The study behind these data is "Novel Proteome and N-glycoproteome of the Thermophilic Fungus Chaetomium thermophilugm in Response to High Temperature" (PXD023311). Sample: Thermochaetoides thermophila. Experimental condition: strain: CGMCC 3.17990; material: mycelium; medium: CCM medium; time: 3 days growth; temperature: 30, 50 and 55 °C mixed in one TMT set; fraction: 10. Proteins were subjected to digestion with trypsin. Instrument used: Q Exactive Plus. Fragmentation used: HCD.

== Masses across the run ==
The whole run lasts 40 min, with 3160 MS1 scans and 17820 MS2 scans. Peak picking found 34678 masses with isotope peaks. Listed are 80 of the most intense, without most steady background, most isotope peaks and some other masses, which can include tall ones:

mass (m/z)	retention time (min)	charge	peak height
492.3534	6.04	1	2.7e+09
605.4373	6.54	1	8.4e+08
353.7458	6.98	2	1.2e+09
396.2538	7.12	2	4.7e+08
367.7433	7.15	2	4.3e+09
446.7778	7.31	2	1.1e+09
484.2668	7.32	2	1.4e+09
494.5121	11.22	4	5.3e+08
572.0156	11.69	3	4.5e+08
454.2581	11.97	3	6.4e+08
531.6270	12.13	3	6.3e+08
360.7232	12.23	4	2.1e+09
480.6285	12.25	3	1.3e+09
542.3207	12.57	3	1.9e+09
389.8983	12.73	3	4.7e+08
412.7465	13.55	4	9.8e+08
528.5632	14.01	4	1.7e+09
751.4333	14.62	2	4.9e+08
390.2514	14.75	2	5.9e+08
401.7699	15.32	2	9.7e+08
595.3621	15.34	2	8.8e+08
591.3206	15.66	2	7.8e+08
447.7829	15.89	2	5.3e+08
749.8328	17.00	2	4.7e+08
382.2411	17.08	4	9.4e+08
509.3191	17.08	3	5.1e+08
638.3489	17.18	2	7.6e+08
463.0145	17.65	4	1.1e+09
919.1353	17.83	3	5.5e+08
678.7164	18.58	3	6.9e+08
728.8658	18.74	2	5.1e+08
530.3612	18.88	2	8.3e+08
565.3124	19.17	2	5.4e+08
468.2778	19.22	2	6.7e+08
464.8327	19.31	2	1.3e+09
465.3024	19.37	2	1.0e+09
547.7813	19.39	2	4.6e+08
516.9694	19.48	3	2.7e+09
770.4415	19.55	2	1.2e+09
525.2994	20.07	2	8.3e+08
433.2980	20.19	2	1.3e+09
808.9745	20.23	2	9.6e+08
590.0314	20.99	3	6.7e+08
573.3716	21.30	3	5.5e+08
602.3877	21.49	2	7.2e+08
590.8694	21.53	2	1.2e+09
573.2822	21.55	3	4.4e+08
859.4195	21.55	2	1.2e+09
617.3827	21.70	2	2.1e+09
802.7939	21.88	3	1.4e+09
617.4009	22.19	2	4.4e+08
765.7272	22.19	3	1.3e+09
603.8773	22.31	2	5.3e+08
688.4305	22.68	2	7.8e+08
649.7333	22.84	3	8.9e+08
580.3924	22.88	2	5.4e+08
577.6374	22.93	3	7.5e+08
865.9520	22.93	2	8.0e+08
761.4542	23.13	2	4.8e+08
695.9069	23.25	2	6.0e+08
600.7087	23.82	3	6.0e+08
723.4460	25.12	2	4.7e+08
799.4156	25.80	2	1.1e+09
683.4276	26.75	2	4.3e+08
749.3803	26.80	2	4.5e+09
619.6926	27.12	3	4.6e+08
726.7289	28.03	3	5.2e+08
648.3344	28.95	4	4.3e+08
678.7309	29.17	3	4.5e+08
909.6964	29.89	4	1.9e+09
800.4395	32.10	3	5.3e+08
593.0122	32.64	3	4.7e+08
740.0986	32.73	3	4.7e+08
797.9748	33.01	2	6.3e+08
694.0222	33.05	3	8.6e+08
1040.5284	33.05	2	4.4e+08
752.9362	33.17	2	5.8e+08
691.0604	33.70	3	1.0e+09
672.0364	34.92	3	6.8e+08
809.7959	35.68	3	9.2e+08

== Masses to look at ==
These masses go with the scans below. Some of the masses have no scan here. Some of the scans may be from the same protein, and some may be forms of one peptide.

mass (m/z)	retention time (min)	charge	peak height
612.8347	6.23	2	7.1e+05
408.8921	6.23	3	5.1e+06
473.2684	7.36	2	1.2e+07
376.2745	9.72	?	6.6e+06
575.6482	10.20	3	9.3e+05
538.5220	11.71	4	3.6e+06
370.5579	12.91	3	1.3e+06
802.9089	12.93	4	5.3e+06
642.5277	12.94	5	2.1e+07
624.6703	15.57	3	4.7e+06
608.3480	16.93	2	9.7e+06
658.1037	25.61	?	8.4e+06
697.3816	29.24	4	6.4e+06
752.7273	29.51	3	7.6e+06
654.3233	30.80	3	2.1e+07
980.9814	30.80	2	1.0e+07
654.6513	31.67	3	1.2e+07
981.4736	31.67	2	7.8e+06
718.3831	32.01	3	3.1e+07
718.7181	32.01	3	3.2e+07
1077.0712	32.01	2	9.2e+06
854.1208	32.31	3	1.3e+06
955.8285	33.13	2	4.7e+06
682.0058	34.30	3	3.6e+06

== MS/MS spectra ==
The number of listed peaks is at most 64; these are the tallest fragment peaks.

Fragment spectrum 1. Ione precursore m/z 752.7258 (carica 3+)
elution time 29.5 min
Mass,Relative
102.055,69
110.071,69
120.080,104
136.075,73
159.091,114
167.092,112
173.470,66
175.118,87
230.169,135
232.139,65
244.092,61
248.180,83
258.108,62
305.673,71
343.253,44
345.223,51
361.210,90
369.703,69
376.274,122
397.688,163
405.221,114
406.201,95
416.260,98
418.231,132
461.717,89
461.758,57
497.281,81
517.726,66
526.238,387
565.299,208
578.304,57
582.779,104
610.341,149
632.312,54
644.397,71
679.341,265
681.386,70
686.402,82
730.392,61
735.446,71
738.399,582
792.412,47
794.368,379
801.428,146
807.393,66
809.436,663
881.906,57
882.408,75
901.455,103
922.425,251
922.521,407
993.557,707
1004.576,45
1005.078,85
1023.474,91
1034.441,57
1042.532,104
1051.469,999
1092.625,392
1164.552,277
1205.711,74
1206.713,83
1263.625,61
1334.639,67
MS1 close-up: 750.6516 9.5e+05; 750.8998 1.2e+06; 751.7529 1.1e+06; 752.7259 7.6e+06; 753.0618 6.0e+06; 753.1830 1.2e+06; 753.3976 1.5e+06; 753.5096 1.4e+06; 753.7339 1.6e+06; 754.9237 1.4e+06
Ion assignments:
| m/z | ion |
|---|---|
| 175.118 | y1 |
| 232.139 | y2 |
| 345.223 | y3 |
| 416.260 | y4 |
| 610.341 | y5 |
| 305.673 | y5++ |
| 738.399 | y7 |
| 369.703 | y7++ |
| 809.436 | y8 |
| 405.221 | y8++ |
| 922.521 | y9 |
| 461.758 | y9++ |
| 993.557 | y10 |
| 497.281 | y10++ |
| 1092.625 | y11 |
| 1205.711 | y12 |
| 361.210 | b1 |
| 418.231 | b2 |
| 565.299 | b3 |
| 679.341 | b4 |
| 794.368 | b5 |
| 922.425 | b6 |
| 1051.469 | b7 |
| 1164.552 | b8 |
| 1263.625 | b9 |
| 792.412 | y8-NH3 |
| 1034.441 | b7-NH3 |
| 1023.474 | a7 |
| 244.092 | internal-DQ |
| 258.108 | internal-QE |
| 102.055 | immonium E |
| 110.071 | immonium H |
| 120.080 | immonium F |
| 230.169 | tag ion |
| 1206.713 | y12 iso1 |
Putative IDs: {"(tmt)-MGFNDQEIVALAGAH(cam)ALGR": 0.90}
Source protein: Peroxidase (CTHT_0054130, G0SBM7, Chaetomium thermophilum)

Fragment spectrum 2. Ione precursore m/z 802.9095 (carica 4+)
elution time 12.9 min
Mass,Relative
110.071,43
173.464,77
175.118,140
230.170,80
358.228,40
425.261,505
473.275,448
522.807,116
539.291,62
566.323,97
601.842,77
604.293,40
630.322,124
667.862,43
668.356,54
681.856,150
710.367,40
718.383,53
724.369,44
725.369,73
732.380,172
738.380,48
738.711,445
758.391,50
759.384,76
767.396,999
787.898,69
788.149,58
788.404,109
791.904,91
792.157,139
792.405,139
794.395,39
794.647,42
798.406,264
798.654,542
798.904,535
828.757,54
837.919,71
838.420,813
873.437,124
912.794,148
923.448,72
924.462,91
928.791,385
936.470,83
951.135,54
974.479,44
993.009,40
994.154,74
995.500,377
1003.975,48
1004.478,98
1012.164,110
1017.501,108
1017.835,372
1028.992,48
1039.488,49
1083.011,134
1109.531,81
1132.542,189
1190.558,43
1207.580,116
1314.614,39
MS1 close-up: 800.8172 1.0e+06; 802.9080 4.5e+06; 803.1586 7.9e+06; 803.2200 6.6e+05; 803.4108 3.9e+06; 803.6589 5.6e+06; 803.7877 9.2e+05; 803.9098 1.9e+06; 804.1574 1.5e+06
Ion assignments:
| m/z | ion |
|---|---|
| 175.118 | y1 |
| 425.261 | y3 |
| 725.369 | y6 |
| 924.462 | y8 |
| 995.500 | y9 |
| 1207.580 | y11 |
| 604.293 | y11++ |
| 767.396 | y14++ |
| 873.437 | y16++ |
| 1003.975 | y18++ |
| 1039.488 | y19++ |
| 1083.011 | y20++ |
| 1132.542 | y21++ |
| 912.794 | y23+++ |
| 951.135 | y24+++ |
| 358.228 | b1 |
| 473.275 | b4++ |
| 522.807 | b5++ |
| 566.323 | b6++ |
| 601.842 | b7++ |
| 681.856 | b8++ |
| 732.380 | b9++ |
| 838.420 | b11++ |
| 630.322 | b13+++ |
| 738.711 | b16+++ |
| 828.757 | b19+++ |
| 928.791 | b22+++ |
| 974.479 | b23+++ |
| 1012.164 | b24+++ |
| 1190.558 | y11-NH3 |
| 758.391 | y14-H2O++ |
| 936.470 | b13-NH3++ |
| 993.009 | b14-NH3++ |
| 798.406 | p-H2O++++ |
| 798.654 | p-NH3++++ |
| 539.291 | internal-PDGRL |
| 110.071 | immonium H |
| 230.170 | tag ion |
| 798.904 | p-NH3++++ iso1 |
| 1004.478 | y18++ iso1 |
Putative IDs: {"(tmt)-QDK(tmt)DVSAC(cam)TPDGRLPDAAQGQDHLR": 0.99}
Source protein: Peroxidase (CTHT_0054130, G0SBM7, Chaetomium thermophilum)

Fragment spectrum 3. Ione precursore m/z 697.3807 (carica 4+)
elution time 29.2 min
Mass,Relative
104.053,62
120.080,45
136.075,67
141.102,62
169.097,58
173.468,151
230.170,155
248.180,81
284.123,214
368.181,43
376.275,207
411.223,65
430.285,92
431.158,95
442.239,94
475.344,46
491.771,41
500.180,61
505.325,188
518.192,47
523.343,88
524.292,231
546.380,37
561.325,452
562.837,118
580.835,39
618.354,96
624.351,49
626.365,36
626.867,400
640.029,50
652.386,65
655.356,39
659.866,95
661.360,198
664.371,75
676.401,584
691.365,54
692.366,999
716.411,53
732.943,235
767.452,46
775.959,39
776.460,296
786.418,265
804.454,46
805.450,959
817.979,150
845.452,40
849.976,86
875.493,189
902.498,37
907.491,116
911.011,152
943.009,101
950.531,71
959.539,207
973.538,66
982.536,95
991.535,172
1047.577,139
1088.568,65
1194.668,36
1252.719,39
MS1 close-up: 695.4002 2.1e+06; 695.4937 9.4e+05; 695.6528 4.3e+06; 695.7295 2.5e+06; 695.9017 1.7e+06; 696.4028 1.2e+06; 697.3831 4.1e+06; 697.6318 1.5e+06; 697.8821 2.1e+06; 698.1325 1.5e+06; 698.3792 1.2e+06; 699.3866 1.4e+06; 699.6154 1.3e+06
Ion assignments:
| m/z | ion |
|---|---|
| 376.275 | y1 |
| 523.343 | y2 |
| 652.386 | y3 |
| 505.325 | y4++ |
| 562.837 | y5++ |
| 1252.719 | y6 |
| 626.867 | y6++ |
| 676.401 | y7++ |
| 732.943 | y8++ |
| 776.460 | y9++ |
| 849.976 | y10++ |
| 907.491 | y11++ |
| 943.009 | y12++ |
| 991.535 | y13++ |
| 661.360 | y13+++ |
| 786.418 | y16+++ |
| 430.285 | b2 |
| 561.325 | b3 |
| 692.366 | b4 |
| 805.450 | b5 |
| 902.498 | b6 |
| 973.538 | b7 |
| 1088.568 | b8 |
| 618.354 | y6-NH3++ |
| 767.452 | y9-H2O++ |
| 817.979 | y10-CH4SO++ |
| 875.493 | y11-CH4SO++ |
| 911.011 | y12-CH4SO++ |
| 959.539 | y13-CH4SO++ |
| 982.536 | y13-H2O++ |
| 664.371 | a4 |
| 141.102 | internal-PA-CO |
| 169.097 | internal-PA |
| 284.123 | internal-PAD |
| 431.158 | internal-PADM(ox) |
| 518.192 | internal-PADM(ox)S |
| 104.053 | immonium M |
| 120.080 | immonium F |
| 230.170 | tag ion |
Putative IDs: {"(tmt)-SLMMLPADM(ox)SLVQDK(tmt)EFK(tmt)": 0.99}
Source protein: Peroxidase (CTHT_0054130, G0SBM7, Chaetomium thermophilum)

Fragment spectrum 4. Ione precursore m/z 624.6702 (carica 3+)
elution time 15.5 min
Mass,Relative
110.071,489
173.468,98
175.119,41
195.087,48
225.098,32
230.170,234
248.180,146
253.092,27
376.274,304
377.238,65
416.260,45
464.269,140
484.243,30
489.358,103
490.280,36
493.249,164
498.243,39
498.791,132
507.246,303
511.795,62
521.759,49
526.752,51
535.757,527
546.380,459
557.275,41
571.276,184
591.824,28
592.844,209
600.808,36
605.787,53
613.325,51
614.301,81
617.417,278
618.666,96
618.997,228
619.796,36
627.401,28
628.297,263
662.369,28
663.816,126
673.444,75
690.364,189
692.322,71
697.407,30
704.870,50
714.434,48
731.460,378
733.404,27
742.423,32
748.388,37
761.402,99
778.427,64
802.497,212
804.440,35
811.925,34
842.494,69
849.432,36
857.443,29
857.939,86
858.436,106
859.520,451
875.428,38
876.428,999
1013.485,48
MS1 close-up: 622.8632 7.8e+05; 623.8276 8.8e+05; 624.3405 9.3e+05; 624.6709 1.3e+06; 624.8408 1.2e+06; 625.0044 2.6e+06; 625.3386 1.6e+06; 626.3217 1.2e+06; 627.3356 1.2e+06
Ion assignments:
| m/z | ion |
|---|---|
| 376.274 | y1 |
| 489.358 | y2 |
| 546.380 | y3 |
| 617.417 | y4 |
| 731.460 | y5 |
| 802.497 | y6 |
| 859.520 | y7 |
| 498.791 | y8++ |
| 591.824 | y10++ |
| 704.870 | y12++ |
| 748.388 | y13++ |
| 377.238 | b1 |
| 464.269 | b2 |
| 690.364 | b4 |
| 761.402 | b5 |
| 876.428 | b6 |
| 1013.485 | b7 |
| 507.246 | b7++ |
| 535.757 | b8++ |
| 571.276 | b9++ |
| 628.297 | b10++ |
| 663.816 | b11++ |
| 692.322 | b12++ |
| 714.434 | y5-NH3 |
| 842.494 | y7-NH3 |
| 490.280 | y8-NH3++ |
| 498.243 | b7-H2O++ |
| 526.752 | b8-H2O++ |
| 662.369 | a4 |
| 733.404 | a5 |
| 618.666 | p-H2O+++ |
| 618.997 | p-NH3+++ |
| 195.087 | internal-HG |
| 225.098 | internal-DH-CO |
| 253.092 | internal-DH |
| 110.071 | immonium H |
| 230.170 | tag ion |
Putative IDs: {"(tmt)-FSPEADHGANAGLK(tmt)": 0.99}
Source protein: Peroxidase (CTHT_0054130, G0SBM7, Chaetomium thermophilum)

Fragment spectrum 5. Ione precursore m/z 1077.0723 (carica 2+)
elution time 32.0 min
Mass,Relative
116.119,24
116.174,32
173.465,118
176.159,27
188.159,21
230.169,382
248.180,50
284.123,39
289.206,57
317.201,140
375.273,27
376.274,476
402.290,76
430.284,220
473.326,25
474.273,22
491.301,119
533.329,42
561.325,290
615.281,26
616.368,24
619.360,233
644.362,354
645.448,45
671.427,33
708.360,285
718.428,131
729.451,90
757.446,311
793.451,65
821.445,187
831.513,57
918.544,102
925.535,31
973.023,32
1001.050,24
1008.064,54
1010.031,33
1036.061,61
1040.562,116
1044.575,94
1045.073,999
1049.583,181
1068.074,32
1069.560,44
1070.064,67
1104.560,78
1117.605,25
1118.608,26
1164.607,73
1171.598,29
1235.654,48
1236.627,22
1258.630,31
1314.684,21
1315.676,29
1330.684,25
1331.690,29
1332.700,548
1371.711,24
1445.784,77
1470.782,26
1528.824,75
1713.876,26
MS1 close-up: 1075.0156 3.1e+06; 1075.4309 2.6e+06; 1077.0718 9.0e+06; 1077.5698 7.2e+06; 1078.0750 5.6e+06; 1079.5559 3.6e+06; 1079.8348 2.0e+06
Against scan 3, this peptide measures about 633.36 Da lighter. Shared peaks include scan 3's b2, b3 and y1. Moved by the same mass: that scan's y6 to 619.360 (y3 here).
Ion assignments:
| m/z | ion |
|---|---|
| 376.274 | y1 |
| 491.301 | y2 |
| 619.360 | y3 |
| 718.428 | y4 |
| 831.513 | y5 |
| 918.544 | y6 |
| 1049.583 | y7 |
| 1164.607 | y8 |
| 1235.654 | y9 |
| 1332.700 | y10 |
| 1445.784 | y11 |
| 317.201 | b1 |
| 430.284 | b2 |
| 561.325 | b3 |
| 708.360 | b4 |
| 821.445 | b5 |
| 1104.560 | b8 |
| 474.273 | y2-NH3 |
| 1314.684 | y10-H2O |
| 1315.676 | y10-NH3 |
| 1528.824 | y12-CH4SO |
| 644.362 | b4-CH4SO |
| 757.446 | b5-CH4SO |
| 925.535 | b7-CH4SO |
| 1040.562 | b8-CH4SO |
| 1171.598 | b9-CH4SO |
| 1258.630 | b10-CH4SO |
| 1371.711 | b11-CH4SO |
| 1470.782 | b12-CH4SO |
| 1713.876 | b14-CH4SO |
| 289.206 | a1 |
| 402.290 | a2 |
| 533.329 | a3 |
| 793.451 | a5 |
| 1045.073 | p-CH4SO++ |
| 1068.074 | p-H2O++ |
| 284.123 | internal-PAD |
| 615.281 | internal-PADMSL |
| 230.169 | tag ion |
Putative IDs: {"(tmt)-SLMM(ox)LPADMSLVQDK(tmt)": 0.99}
Source protein: Peroxidase (CTHT_0054130, G0SBM7, Chaetomium thermophilum)

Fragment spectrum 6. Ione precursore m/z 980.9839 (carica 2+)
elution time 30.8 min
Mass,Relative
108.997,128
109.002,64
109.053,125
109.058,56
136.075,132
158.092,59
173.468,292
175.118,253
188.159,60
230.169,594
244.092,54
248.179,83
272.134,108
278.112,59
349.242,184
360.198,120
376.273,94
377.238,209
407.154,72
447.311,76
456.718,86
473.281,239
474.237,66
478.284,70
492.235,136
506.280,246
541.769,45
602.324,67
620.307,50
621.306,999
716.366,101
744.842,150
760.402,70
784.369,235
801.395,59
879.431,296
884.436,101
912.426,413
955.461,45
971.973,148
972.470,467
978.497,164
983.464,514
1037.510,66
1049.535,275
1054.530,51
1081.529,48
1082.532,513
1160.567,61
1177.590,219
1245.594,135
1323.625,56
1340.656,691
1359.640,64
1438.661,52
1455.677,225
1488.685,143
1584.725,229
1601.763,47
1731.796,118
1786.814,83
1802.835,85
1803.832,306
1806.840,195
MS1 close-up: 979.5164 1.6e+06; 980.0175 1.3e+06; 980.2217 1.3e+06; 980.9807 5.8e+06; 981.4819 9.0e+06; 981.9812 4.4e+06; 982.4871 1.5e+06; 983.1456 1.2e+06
Ion assignments:
| m/z | ion |
|---|---|
| 175.118 | y1 |
| 360.198 | y3 |
| 473.281 | y4 |
| 602.324 | y5 |
| 716.366 | y6 |
| 879.431 | y7 |
| 978.497 | y8 |
| 1049.535 | y9 |
| 1177.590 | y10 |
| 1340.656 | y11 |
| 1455.677 | y12 |
| 1584.725 | y13 |
| 377.238 | b1 |
| 506.280 | b2 |
| 621.306 | b3 |
| 784.369 | b4 |
| 912.426 | b5 |
| 983.464 | b6 |
| 1082.532 | b7 |
| 1245.594 | b8 |
| 1359.640 | b9 |
| 1488.685 | b10 |
| 1601.763 | b11 |
| 158.092 | y1-NH3 |
| 272.134 | y2-NH3 |
| 1160.567 | y10-NH3 |
| 1323.625 | y11-NH3 |
| 1438.661 | y12-NH3 |
| 349.242 | a1 |
| 478.284 | a2 |
| 884.436 | a5 |
| 1054.530 | a7 |
| 971.973 | p-H2O++ |
| 972.470 | p-NH3++ |
| 244.092 | internal-NE |
| 278.112 | internal-YN |
| 407.154 | internal-DYQ |
| 136.075 | immonium Y |
| 230.169 | tag ion |
Putative IDs: {"(tmt)-FEDYQAVYNEIANR": 0.99}
Source protein: Peroxidase (CTHT_0054130, G0SBM7, Chaetomium thermophilum)

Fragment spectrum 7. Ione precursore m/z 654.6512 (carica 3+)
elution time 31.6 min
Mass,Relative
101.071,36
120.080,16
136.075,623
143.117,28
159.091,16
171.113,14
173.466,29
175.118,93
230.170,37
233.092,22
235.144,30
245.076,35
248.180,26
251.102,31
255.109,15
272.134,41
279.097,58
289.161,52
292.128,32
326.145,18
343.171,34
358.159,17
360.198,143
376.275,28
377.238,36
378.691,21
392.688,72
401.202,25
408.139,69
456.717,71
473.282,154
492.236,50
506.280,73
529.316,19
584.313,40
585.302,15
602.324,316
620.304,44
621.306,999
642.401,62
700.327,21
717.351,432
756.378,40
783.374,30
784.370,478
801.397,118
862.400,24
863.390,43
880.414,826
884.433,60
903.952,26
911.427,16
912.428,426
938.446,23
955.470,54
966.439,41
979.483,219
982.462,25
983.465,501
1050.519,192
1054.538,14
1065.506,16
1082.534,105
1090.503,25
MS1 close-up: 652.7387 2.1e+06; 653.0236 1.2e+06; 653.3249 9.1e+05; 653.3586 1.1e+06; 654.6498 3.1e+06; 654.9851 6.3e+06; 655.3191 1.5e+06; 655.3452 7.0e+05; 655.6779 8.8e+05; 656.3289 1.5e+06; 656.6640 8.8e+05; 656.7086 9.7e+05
Relative to scan 6, this peptide measures about 0.98 Da heavier. Shared peaks include scan 6's b4, b5, b6, b7, y1, y3, y4 and y5. Shifted by that mass: that scan's y6 to 717.351, y7 to 880.414, y8 to 979.483, y9 to 1050.519.
Ion assignments:
| m/z | ion |
|---|---|
| 175.118 | y1 |
| 289.161 | y2 |
| 360.198 | y3 |
| 473.282 | y4 |
| 602.324 | y5 |
| 717.351 | y6 |
| 880.414 | y7 |
| 979.483 | y8 |
| 1050.519 | y9 |
| 377.238 | b1 |
| 506.280 | b2 |
| 621.306 | b3 |
| 784.370 | b4 |
| 912.428 | b5 |
| 983.465 | b6 |
| 1082.534 | b7 |
| 272.134 | y2-NH3 |
| 343.171 | y3-NH3 |
| 584.313 | y5-H2O |
| 585.302 | y5-NH3 |
| 700.327 | y6-NH3 |
| 862.400 | y7-H2O |
| 863.390 | y7-NH3 |
| 966.439 | b6-NH3 |
| 1065.506 | b7-NH3 |
| 756.378 | a4 |
| 884.433 | a5 |
| 955.470 | a6 |
| 1054.538 | a7 |
| 143.117 | internal-AV-CO |
| 171.113 | internal-AV |
| 245.076 | internal-ED |
| 251.102 | internal-DY-CO |
| 279.097 | internal-DY |
| 292.128 | internal-YQ |
| 358.159 | internal-N(deam)EI |
| 408.139 | internal-EDY |
| 101.071 | immonium Q |
| 120.080 | immonium F |
| 136.075 | immonium Y |
| 230.170 | tag ion |
Putative IDs: {"(tmt)-FEDYQAVYN(deam)EIANR": 0.99}
Source protein: Peroxidase (CTHT_0054130, G0SBM7, Chaetomium thermophilum)

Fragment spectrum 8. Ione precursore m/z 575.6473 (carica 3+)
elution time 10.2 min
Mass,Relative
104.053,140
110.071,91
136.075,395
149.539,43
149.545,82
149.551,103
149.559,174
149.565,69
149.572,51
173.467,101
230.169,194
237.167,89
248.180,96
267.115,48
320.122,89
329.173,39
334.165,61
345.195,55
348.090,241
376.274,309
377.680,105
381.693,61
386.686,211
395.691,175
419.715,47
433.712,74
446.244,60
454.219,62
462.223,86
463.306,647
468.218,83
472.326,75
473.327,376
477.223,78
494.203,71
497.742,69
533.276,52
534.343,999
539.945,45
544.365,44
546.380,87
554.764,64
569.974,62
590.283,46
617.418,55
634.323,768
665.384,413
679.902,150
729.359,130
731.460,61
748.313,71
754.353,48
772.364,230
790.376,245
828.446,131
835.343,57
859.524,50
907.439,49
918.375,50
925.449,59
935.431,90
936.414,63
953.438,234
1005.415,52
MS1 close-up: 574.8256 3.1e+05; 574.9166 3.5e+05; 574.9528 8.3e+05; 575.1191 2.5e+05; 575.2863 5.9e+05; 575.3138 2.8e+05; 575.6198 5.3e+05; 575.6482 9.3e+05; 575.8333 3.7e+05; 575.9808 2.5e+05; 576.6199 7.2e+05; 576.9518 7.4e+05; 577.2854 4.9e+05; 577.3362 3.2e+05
Compared with scan 4, this peptide measures about 147.07 Da lighter. Recurring here: that scan's y1, y3, y4, y5 and y7. Shifted by that mass, divided by the ion's charge: scan 4's b6 to 729.359 (b5 here), b7++ to 433.712 (b6++ here), b8++ to 462.223 (b7++ here), b9++ to 497.742 (b8++ here), b10++ to 554.764 (b9++ here).
Ion assignments:
| m/z | ion |
|---|---|
| 376.274 | y1 |
| 546.380 | y3 |
| 617.418 | y4 |
| 731.460 | y5 |
| 859.524 | y7 |
| 729.359 | b5 |
| 433.712 | b6++ |
| 462.223 | b7++ |
| 497.742 | b8++ |
| 554.764 | b9++ |
| 590.283 | b10++ |
| 472.326 | y2-NH3 |
| 569.974 | p-NH3+++ |
| 110.071 | immonium H |
| 230.169 | tag ion |
Putative IDs: {"(tmt)-SPEADHGANAGLK(tmt)": 0.85}
Source protein: Peroxidase (CTHT_0054130, G0SBM7, Chaetomium thermophilum)

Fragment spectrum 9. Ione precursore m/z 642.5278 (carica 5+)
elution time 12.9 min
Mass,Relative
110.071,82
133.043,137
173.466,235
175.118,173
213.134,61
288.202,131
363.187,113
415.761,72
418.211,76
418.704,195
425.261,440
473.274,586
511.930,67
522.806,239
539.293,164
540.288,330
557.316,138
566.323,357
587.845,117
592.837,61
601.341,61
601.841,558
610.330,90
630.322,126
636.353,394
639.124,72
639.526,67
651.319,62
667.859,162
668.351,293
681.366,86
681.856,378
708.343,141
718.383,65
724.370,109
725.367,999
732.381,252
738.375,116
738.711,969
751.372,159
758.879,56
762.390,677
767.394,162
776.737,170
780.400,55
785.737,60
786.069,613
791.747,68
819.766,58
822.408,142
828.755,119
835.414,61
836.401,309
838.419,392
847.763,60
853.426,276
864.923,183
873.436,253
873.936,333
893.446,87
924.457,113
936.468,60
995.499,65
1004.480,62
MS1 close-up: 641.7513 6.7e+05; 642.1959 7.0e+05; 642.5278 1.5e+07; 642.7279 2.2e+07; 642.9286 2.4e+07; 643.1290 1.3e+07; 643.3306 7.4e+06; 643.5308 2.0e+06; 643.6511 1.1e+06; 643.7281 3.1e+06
Same neutral mass as scan 2, in a different charge state and at about the same time. The peaks in common include that scan's b19+++, y1, y3, y6, y8, y9, y14++ and y16++.
Ion assignments:
| m/z | ion |
|---|---|
| 175.118 | y1 |
| 288.202 | y2 |
| 425.261 | y3 |
| 213.134 | y3++ |
| 540.288 | y4 |
| 668.351 | y5 |
| 725.367 | y6 |
| 363.187 | y6++ |
| 853.426 | y7 |
| 924.457 | y8 |
| 995.499 | y9 |
| 767.394 | y14++ |
| 511.930 | y14+++ |
| 873.436 | y16++ |
| 415.761 | b3++ |
| 473.274 | b4++ |
| 522.806 | b5++ |
| 566.323 | b6++ |
| 601.841 | b7++ |
| 681.856 | b8++ |
| 732.381 | b9++ |
| 838.419 | b11++ |
| 630.322 | b13+++ |
| 738.711 | b16+++ |
| 762.390 | b17+++ |
| 786.069 | b18+++ |
| 828.755 | b19+++ |
| 847.763 | b20+++ |
| 651.319 | y5-NH3 |
| 708.343 | y6-NH3 |
| 835.414 | y7-H2O |
| 836.401 | y7-NH3 |
| 418.211 | y7-H2O++ |
| 418.704 | y7-NH3++ |
| 758.879 | y14-NH3++ |
| 864.923 | y16-NH3++ |
| 557.316 | b6-H2O++ |
| 592.837 | b7-H2O++ |
| 936.468 | b13-NH3++ |
| 639.124 | p-NH3^5 |
| 539.293 | internal-PDGRL |
| 110.071 | immonium H |
| 133.043 | immonium C(cam) |
| 873.936 | y16++ iso1 |
Putative IDs: {"(tmt)-QDK(tmt)DVSAC(cam)TPDGRLPDAAQGQDHLR": 0.99}
Source protein: Peroxidase (CTHT_0054130, G0SBM7, Chaetomium thermophilum)

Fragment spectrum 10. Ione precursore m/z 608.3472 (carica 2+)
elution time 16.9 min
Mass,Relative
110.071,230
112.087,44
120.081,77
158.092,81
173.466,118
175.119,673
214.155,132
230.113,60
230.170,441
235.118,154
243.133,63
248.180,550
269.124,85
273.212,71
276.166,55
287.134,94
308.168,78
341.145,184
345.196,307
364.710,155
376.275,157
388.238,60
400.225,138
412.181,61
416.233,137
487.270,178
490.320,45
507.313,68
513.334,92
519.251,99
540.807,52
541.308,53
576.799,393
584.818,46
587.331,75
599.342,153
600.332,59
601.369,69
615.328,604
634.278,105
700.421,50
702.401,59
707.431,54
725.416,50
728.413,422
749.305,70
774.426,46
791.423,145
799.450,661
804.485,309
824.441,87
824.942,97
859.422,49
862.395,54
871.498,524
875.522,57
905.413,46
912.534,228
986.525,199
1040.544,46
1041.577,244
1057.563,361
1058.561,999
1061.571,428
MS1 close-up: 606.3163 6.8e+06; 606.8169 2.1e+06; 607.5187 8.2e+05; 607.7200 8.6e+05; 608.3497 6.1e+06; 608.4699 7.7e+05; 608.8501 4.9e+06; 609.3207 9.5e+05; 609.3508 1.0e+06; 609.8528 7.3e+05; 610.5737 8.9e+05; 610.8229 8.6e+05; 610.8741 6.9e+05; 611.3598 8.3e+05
Ion assignments:
| m/z | ion |
|---|---|
| 175.119 | y1 |
| 601.369 | y5 |
| 871.498 | y8 |
| 345.196 | b1 |
| 416.233 | b2 |
| 487.270 | b3 |
| 615.328 | b4 |
| 728.413 | b5 |
| 799.450 | b6 |
| 912.534 | b7 |
| 1041.577 | b8 |
| 158.092 | y1-NH3 |
| 287.134 | y2-NH3 |
| 388.238 | a2 |
| 587.331 | a4 |
| 700.421 | a5 |
| 599.342 | p-H2O++ |
| 112.087 | immonium R-NH3 |
| 230.170 | tag ion |
Putative IDs: {"(tmt)-DAAQLALER": 0.99}
Source protein: RNA polymerase II subunit B1 CTD phosphatase RPAP2 homolog (CTHT_0037780, G0S870, Chaetomium thermophilum)

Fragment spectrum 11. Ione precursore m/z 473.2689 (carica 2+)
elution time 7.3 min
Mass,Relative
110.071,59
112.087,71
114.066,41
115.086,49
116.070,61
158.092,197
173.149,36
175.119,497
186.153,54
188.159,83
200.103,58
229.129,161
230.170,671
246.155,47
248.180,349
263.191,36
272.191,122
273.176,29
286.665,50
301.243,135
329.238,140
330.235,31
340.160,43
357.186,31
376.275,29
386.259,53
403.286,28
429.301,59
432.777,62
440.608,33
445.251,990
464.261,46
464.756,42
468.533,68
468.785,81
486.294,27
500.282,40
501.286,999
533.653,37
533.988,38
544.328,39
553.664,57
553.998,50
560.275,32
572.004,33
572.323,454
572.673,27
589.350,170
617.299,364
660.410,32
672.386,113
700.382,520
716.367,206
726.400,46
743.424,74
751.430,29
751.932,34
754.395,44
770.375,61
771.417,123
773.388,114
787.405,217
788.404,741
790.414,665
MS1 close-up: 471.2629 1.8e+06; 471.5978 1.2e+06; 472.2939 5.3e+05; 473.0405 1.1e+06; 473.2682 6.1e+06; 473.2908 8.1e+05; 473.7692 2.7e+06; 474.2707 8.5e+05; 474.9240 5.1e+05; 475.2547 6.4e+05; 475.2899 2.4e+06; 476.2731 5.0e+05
Ion assignments:
| m/z | ion |
|---|---|
| 175.119 | y1 |
| 246.155 | y2 |
| 445.251 | y4 |
| 560.275 | y5 |
| 617.299 | y6 |
| 329.238 | b1 |
| 386.259 | b2 |
| 501.286 | b3 |
| 572.323 | b4 |
| 700.382 | b5 |
| 771.417 | b6 |
| 158.092 | y1-NH3 |
| 229.129 | y2-NH3 |
| 357.186 | y3-NH3 |
| 754.395 | b6-NH3 |
| 301.243 | a1 |
| 544.328 | a4 |
| 672.386 | a5 |
| 743.424 | a6 |
| 464.261 | p-H2O++ |
| 464.756 | p-NH3++ |
| 200.103 | internal-AQ |
| 112.087 | immonium R-NH3 |
| 230.170 | tag ion |
Putative IDs: {"(tmt)-VGDAQAR": 0.99}
Source protein: Prohibitin-like protein (CTHT_0041710, G0SAB8, Chaetomium thermophilum)

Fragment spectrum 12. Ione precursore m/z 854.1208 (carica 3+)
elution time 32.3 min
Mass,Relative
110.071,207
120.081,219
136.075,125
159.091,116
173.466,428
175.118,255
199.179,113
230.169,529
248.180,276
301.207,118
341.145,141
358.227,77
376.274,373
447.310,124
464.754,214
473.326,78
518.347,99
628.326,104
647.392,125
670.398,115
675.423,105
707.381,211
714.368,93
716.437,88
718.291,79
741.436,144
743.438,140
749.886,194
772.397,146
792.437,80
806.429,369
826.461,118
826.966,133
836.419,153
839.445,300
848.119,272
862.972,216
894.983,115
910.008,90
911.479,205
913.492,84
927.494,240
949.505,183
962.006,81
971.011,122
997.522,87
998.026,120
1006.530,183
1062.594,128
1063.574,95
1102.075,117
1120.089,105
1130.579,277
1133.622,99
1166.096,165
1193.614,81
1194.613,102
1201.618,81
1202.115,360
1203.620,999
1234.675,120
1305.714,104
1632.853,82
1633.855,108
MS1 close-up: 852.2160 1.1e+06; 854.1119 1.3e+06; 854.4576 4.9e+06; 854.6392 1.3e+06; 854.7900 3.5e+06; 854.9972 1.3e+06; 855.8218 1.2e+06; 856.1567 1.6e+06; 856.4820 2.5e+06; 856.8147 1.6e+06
Ion assignments:
| m/z | ion |
|---|---|
| 175.118 | y1 |
| 707.381 | y6 |
| 836.419 | y7 |
| 949.505 | y8 |
| 1062.594 | y9 |
| 1133.622 | y10 |
| 1234.675 | y11 |
| 1305.714 | y12 |
| 1632.853 | y15 |
| 894.983 | y16++ |
| 1102.075 | y20++ |
| 1130.579 | y21++ |
| 301.207 | b1 |
| 358.227 | b2 |
| 772.397 | b6 |
| 464.754 | b7++ |
| 628.326 | b10++ |
| 714.368 | b12++ |
| 749.886 | b13++ |
| 806.429 | b14++ |
| 862.972 | b15++ |
| 927.494 | b16++ |
| 971.011 | b17++ |
| 1006.530 | b18++ |
| 1120.089 | b20++ |
| 1193.614 | b21++ |
| 911.479 | b7-NH3 |
| 962.006 | b17-H2O++ |
| 997.522 | b18-H2O++ |
| 848.119 | p-H2O+++ |
| 120.081 | immonium F |
| 230.169 | tag ion |
| 998.026 | b18-H2O++ iso1 |
| 1633.855 | y15 iso1 |
Putative IDs: {"(tmt)-AGPSTERPTEATALLESALNFR": 0.99}
Source protein: Putative sulfate transporter protein (CTHT_0064740, G0SG21, Chaetomium thermophilum)

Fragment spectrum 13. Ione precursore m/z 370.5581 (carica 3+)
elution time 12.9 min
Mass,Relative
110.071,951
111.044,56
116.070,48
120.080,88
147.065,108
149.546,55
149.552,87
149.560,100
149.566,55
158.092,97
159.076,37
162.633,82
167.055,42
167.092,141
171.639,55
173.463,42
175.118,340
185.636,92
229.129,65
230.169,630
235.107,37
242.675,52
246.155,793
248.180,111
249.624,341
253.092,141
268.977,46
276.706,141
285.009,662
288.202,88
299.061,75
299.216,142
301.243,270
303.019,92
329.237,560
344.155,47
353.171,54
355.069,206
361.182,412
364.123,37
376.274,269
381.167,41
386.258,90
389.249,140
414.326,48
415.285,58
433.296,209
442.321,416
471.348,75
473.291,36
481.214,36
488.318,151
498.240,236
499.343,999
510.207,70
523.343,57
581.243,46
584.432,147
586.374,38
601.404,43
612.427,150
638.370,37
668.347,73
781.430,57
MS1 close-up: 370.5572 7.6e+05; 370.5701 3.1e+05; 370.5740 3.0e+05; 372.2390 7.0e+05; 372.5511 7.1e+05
Ion assignments:
| m/z | ion |
|---|---|
| 175.118 | y1 |
| 246.155 | y2 |
| 361.182 | y3 |
| 498.240 | y4 |
| 249.624 | y4++ |
| 668.347 | y6 |
| 781.430 | y7 |
| 329.237 | b1 |
| 442.321 | b2 |
| 499.343 | b3 |
| 612.427 | b4 |
| 158.092 | y1-NH3 |
| 229.129 | y2-NH3 |
| 344.155 | y3-NH3 |
| 481.214 | y4-NH3 |
| 301.243 | a1 |
| 414.326 | a2 |
| 471.348 | a3 |
| 584.432 | a4 |
| 253.092 | internal-HD |
| 110.071 | immonium H |
| 230.169 | tag ion |
Putative IDs: {"(tmt)-VLGIHDAR": 0.99}
Source protein: rRNA biogenesis protein RRP5 (CTHT_0026810, G0S6T5, Chaetomium thermophilum)

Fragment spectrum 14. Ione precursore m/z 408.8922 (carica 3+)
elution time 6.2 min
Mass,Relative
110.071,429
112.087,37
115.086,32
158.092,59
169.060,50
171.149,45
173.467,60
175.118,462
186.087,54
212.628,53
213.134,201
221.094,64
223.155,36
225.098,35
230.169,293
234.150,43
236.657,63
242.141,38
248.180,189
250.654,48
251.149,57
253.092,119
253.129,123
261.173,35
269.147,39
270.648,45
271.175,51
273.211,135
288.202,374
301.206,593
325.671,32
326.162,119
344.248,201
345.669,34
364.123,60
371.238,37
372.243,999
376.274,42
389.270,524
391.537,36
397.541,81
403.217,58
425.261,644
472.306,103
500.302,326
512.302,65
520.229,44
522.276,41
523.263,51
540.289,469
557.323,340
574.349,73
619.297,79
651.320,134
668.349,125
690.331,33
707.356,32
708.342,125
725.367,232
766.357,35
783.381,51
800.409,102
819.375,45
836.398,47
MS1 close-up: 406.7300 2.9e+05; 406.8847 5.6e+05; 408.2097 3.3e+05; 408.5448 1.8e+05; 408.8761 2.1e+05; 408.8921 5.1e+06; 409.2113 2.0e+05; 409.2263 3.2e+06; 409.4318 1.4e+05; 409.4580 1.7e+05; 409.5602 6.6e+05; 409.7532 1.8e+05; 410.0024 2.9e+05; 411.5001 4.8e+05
Compared with scan 9, this peptide measures about 1983.95 Da lighter. The peaks in common include that scan's y1, y2, y3, y3++, y4, y5 and y6.
Ion assignments:
| m/z | ion |
|---|---|
| 175.118 | y1 |
| 288.202 | y2 |
| 425.261 | y3 |
| 213.134 | y3++ |
| 540.289 | y4 |
| 270.648 | y4++ |
| 668.349 | y5 |
| 725.367 | y6 |
| 301.206 | b1 |
| 372.243 | b2 |
| 500.302 | b3 |
| 557.323 | b4 |
| 800.409 | b6 |
| 158.092 | y1-NH3 |
| 271.175 | y2-NH3 |
| 522.276 | y4-H2O |
| 523.263 | y4-NH3 |
| 651.320 | y5-NH3 |
| 325.671 | y5-H2O++ |
| 326.162 | y5-NH3++ |
| 707.356 | y6-H2O |
| 708.342 | y6-NH3 |
| 836.398 | y7-NH3 |
| 783.381 | b6-NH3 |
| 273.211 | a1 |
| 344.248 | a2 |
| 472.306 | a3 |
| 403.217 | p-NH3+++ |
| 186.087 | internal-QG |
| 223.155 | internal-HL-CO |
| 225.098 | internal-DH-CO |
| 251.149 | internal-HL |
| 253.092 | internal-DH |
| 110.071 | immonium H |
| 112.087 | immonium R-NH3 |
| 230.169 | tag ion |
Putative IDs: {"(tmt)-AAQGQDHLR": 0.99}
Source protein: Peroxidase (CTHT_0054130, G0SBM7, Chaetomium thermophilum)

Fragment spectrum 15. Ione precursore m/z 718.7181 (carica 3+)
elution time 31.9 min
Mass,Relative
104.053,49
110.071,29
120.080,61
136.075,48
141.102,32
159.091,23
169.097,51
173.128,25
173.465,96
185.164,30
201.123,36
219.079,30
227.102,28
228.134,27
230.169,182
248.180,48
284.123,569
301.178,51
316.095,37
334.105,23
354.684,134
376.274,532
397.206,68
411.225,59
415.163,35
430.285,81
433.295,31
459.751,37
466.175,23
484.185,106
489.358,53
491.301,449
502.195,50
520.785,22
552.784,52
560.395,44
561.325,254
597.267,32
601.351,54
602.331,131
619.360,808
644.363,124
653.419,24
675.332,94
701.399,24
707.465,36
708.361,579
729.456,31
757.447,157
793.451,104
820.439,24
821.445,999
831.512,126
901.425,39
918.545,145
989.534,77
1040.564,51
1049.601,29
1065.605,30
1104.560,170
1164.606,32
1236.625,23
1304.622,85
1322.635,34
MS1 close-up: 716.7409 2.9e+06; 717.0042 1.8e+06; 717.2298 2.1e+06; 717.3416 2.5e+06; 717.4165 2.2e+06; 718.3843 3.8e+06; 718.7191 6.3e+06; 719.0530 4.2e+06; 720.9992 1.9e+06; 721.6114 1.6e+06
Ion assignments:
| m/z | ion |
|---|---|
| 376.274 | y1 |
| 491.301 | y2 |
| 619.360 | y3 |
| 831.512 | y5 |
| 918.545 | y6 |
| 1164.606 | y8 |
| 430.285 | b2 |
| 561.325 | b3 |
| 708.361 | b4 |
| 821.445 | b5 |
| 989.534 | b7 |
| 1104.560 | b8 |
| 1322.635 | b10 |
| 601.351 | y3-H2O |
| 602.331 | y3-NH3 |
| 301.178 | y3-H2O++ |
| 701.399 | y4-NH3 |
| 644.363 | b4-CH4SO |
| 757.447 | b5-CH4SO |
| 1040.564 | b8-CH4SO |
| 1304.622 | b10-H2O |
| 793.451 | a5 |
| 141.102 | internal-PA-CO |
| 169.097 | internal-PA |
| 173.128 | internal-SL-CO |
| 201.123 | internal-SL |
| 219.079 | internal-MS |
| 228.134 | internal-VQ |
| 284.123 | internal-PAD |
| 316.095 | internal-DMS-H2O |
| 334.105 | internal-DMS |
| 397.206 | internal-LPAD |
| 415.163 | internal-PADM |
| 502.195 | internal-PADMS |
| 104.053 | immonium M |
| 230.169 | tag ion |
Putative IDs: {"(tmt)-SLMM(ox)LPADMSLVQDK(tmt) isolated at M+1": 0.99}
Source protein: Peroxidase (CTHT_0054130, G0SBM7, Chaetomium thermophilum)

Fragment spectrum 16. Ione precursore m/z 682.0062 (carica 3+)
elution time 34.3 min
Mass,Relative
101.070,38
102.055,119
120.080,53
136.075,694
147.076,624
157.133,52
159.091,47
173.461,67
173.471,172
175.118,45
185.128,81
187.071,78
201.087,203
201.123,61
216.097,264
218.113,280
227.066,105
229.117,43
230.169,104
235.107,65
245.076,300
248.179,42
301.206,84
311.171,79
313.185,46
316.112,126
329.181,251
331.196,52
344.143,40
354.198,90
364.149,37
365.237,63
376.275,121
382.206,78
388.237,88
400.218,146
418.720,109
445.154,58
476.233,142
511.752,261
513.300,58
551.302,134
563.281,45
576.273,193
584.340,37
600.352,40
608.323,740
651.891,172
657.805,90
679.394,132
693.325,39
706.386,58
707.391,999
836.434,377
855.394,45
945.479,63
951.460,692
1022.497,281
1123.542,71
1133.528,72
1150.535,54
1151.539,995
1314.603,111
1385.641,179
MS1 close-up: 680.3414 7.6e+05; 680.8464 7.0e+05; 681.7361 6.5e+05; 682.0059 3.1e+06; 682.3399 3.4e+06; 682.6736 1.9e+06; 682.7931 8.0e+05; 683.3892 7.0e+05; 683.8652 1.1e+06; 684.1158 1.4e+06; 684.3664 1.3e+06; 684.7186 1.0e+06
Ion assignments:
| m/z | ion |
|---|---|
| 147.076 | y1 |
| 218.113 | y2 |
| 331.196 | y3 |
| 301.206 | b1 |
| 388.237 | b2 |
| 551.302 | b3 |
| 608.323 | b4 |
| 707.391 | b5 |
| 836.434 | b6 |
| 951.460 | b7 |
| 1022.497 | b8 |
| 1151.539 | b9 |
| 1314.603 | b10 |
| 1385.641 | b11 |
| 201.087 | y2-NH3 |
| 313.185 | y3-H2O |
| 1133.528 | b9-H2O |
| 679.394 | a5 |
| 1123.542 | a9 |
| 157.133 | internal-AI-CO |
| 185.128 | internal-AI |
| 187.071 | internal-DA |
| 201.123 | internal-IS |
| 216.097 | internal-SQ |
| 227.066 | internal-ED-H2O |
| 229.117 | internal-VE |
| 235.107 | internal-YA |
| 245.076 | internal-ED |
| 311.171 | internal-ISQ-H2O |
| 316.112 | internal-EDA |
| 329.181 | internal-ISQ |
| 344.143 | internal-VED |
| 364.149 | internal-AEY |
| 400.218 | internal-AISQ |
| 445.154 | internal-EDAE |
| 101.070 | immonium Q |
| 102.055 | immonium E |
| 136.075 | immonium Y |
| 230.169 | tag ion |
Putative IDs: {"(tmt)-ASYGVEDAEYAISQLAQ": 0.99}
Source protein: Prohibitin-like protein (CTHT_0041710, G0SAB8, Chaetomium thermophilum)

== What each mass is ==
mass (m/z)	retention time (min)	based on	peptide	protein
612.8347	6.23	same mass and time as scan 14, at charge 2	(tmt)-AAQGQDHLR	Peroxidase (G0SBM7)
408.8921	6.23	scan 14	(tmt)-AAQGQDHLR	Peroxidase (G0SBM7)
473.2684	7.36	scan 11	(tmt)-VGDAQAR	Prohibitin-like protein (G0SAB8)
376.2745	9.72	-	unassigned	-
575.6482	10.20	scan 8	(tmt)-SPEADHGANAGLK(tmt)	Peroxidase (G0SBM7)
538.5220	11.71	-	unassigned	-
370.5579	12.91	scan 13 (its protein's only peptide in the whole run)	(tmt)-VLGIHDAR	rRNA biogenesis protein RRP5 (G0S6T5) (rests on one peptide)
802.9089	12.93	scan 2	(tmt)-QDK(tmt)DVSAC(cam)TPDGRLPDAAQGQDHLR	Peroxidase (G0SBM7)
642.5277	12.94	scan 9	(tmt)-QDK(tmt)DVSAC(cam)TPDGRLPDAAQGQDHLR	Peroxidase (G0SBM7)
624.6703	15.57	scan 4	(tmt)-FSPEADHGANAGLK(tmt)	Peroxidase (G0SBM7)
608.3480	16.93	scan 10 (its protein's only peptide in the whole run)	(tmt)-DAAQLALER	RNA polymerase II subunit B1 CTD phosphatase RPAP2 homolog (G0S870) (rests on one peptide)
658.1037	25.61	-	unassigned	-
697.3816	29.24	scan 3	(tmt)-SLMMLPADM(ox)SLVQDK(tmt)EFK(tmt)	Peroxidase (G0SBM7)
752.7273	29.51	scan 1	(tmt)-MGFNDQEIVALAGAH(cam)ALGR	Peroxidase (G0SBM7)
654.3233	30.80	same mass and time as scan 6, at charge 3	(tmt)-FEDYQAVYNEIANR	Peroxidase (G0SBM7)
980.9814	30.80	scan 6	(tmt)-FEDYQAVYNEIANR	Peroxidase (G0SBM7)
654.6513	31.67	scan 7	(tmt)-FEDYQAVYN(deam)EIANR	Peroxidase (G0SBM7)
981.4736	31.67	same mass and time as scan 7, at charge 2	(tmt)-FEDYQAVYN(deam)EIANR	Peroxidase (G0SBM7)
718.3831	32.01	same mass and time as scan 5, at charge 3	(tmt)-SLMM(ox)LPADMSLVQDK(tmt)	Peroxidase (G0SBM7)
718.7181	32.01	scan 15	(tmt)-SLMM(ox)LPADMSLVQDK(tmt) isolated at M+1	Peroxidase (G0SBM7)
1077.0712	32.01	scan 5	(tmt)-SLMM(ox)LPADMSLVQDK(tmt)	Peroxidase (G0SBM7)
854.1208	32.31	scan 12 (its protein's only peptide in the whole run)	(tmt)-AGPSTERPTEATALLESALNFR	Putative sulfate transporter protein (G0SG21) (rests on one peptide)
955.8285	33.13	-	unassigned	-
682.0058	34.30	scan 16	(tmt)-ASYGVEDAEYAISQLAQ	Prohibitin-like protein (G0SAB8)

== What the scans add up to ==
- Scans 1, 2, 3, 4, 5, 6, 7, 8, 9, 14 and 15: 8 peptides of Peroxidase (CTHT_0054130, G0SBM7, Chaetomium thermophilum). These scans cover residues 81-94, 137-150, 195-219, 225-243 and 293-310 of its 355 residues.
- Scans 11 and 16: 2 peptides of Prohibitin-like protein (CTHT_0041710, G0SAB8, Chaetomium thermophilum). These scans cover residues 167-183 and 373-379 of its 421 residues.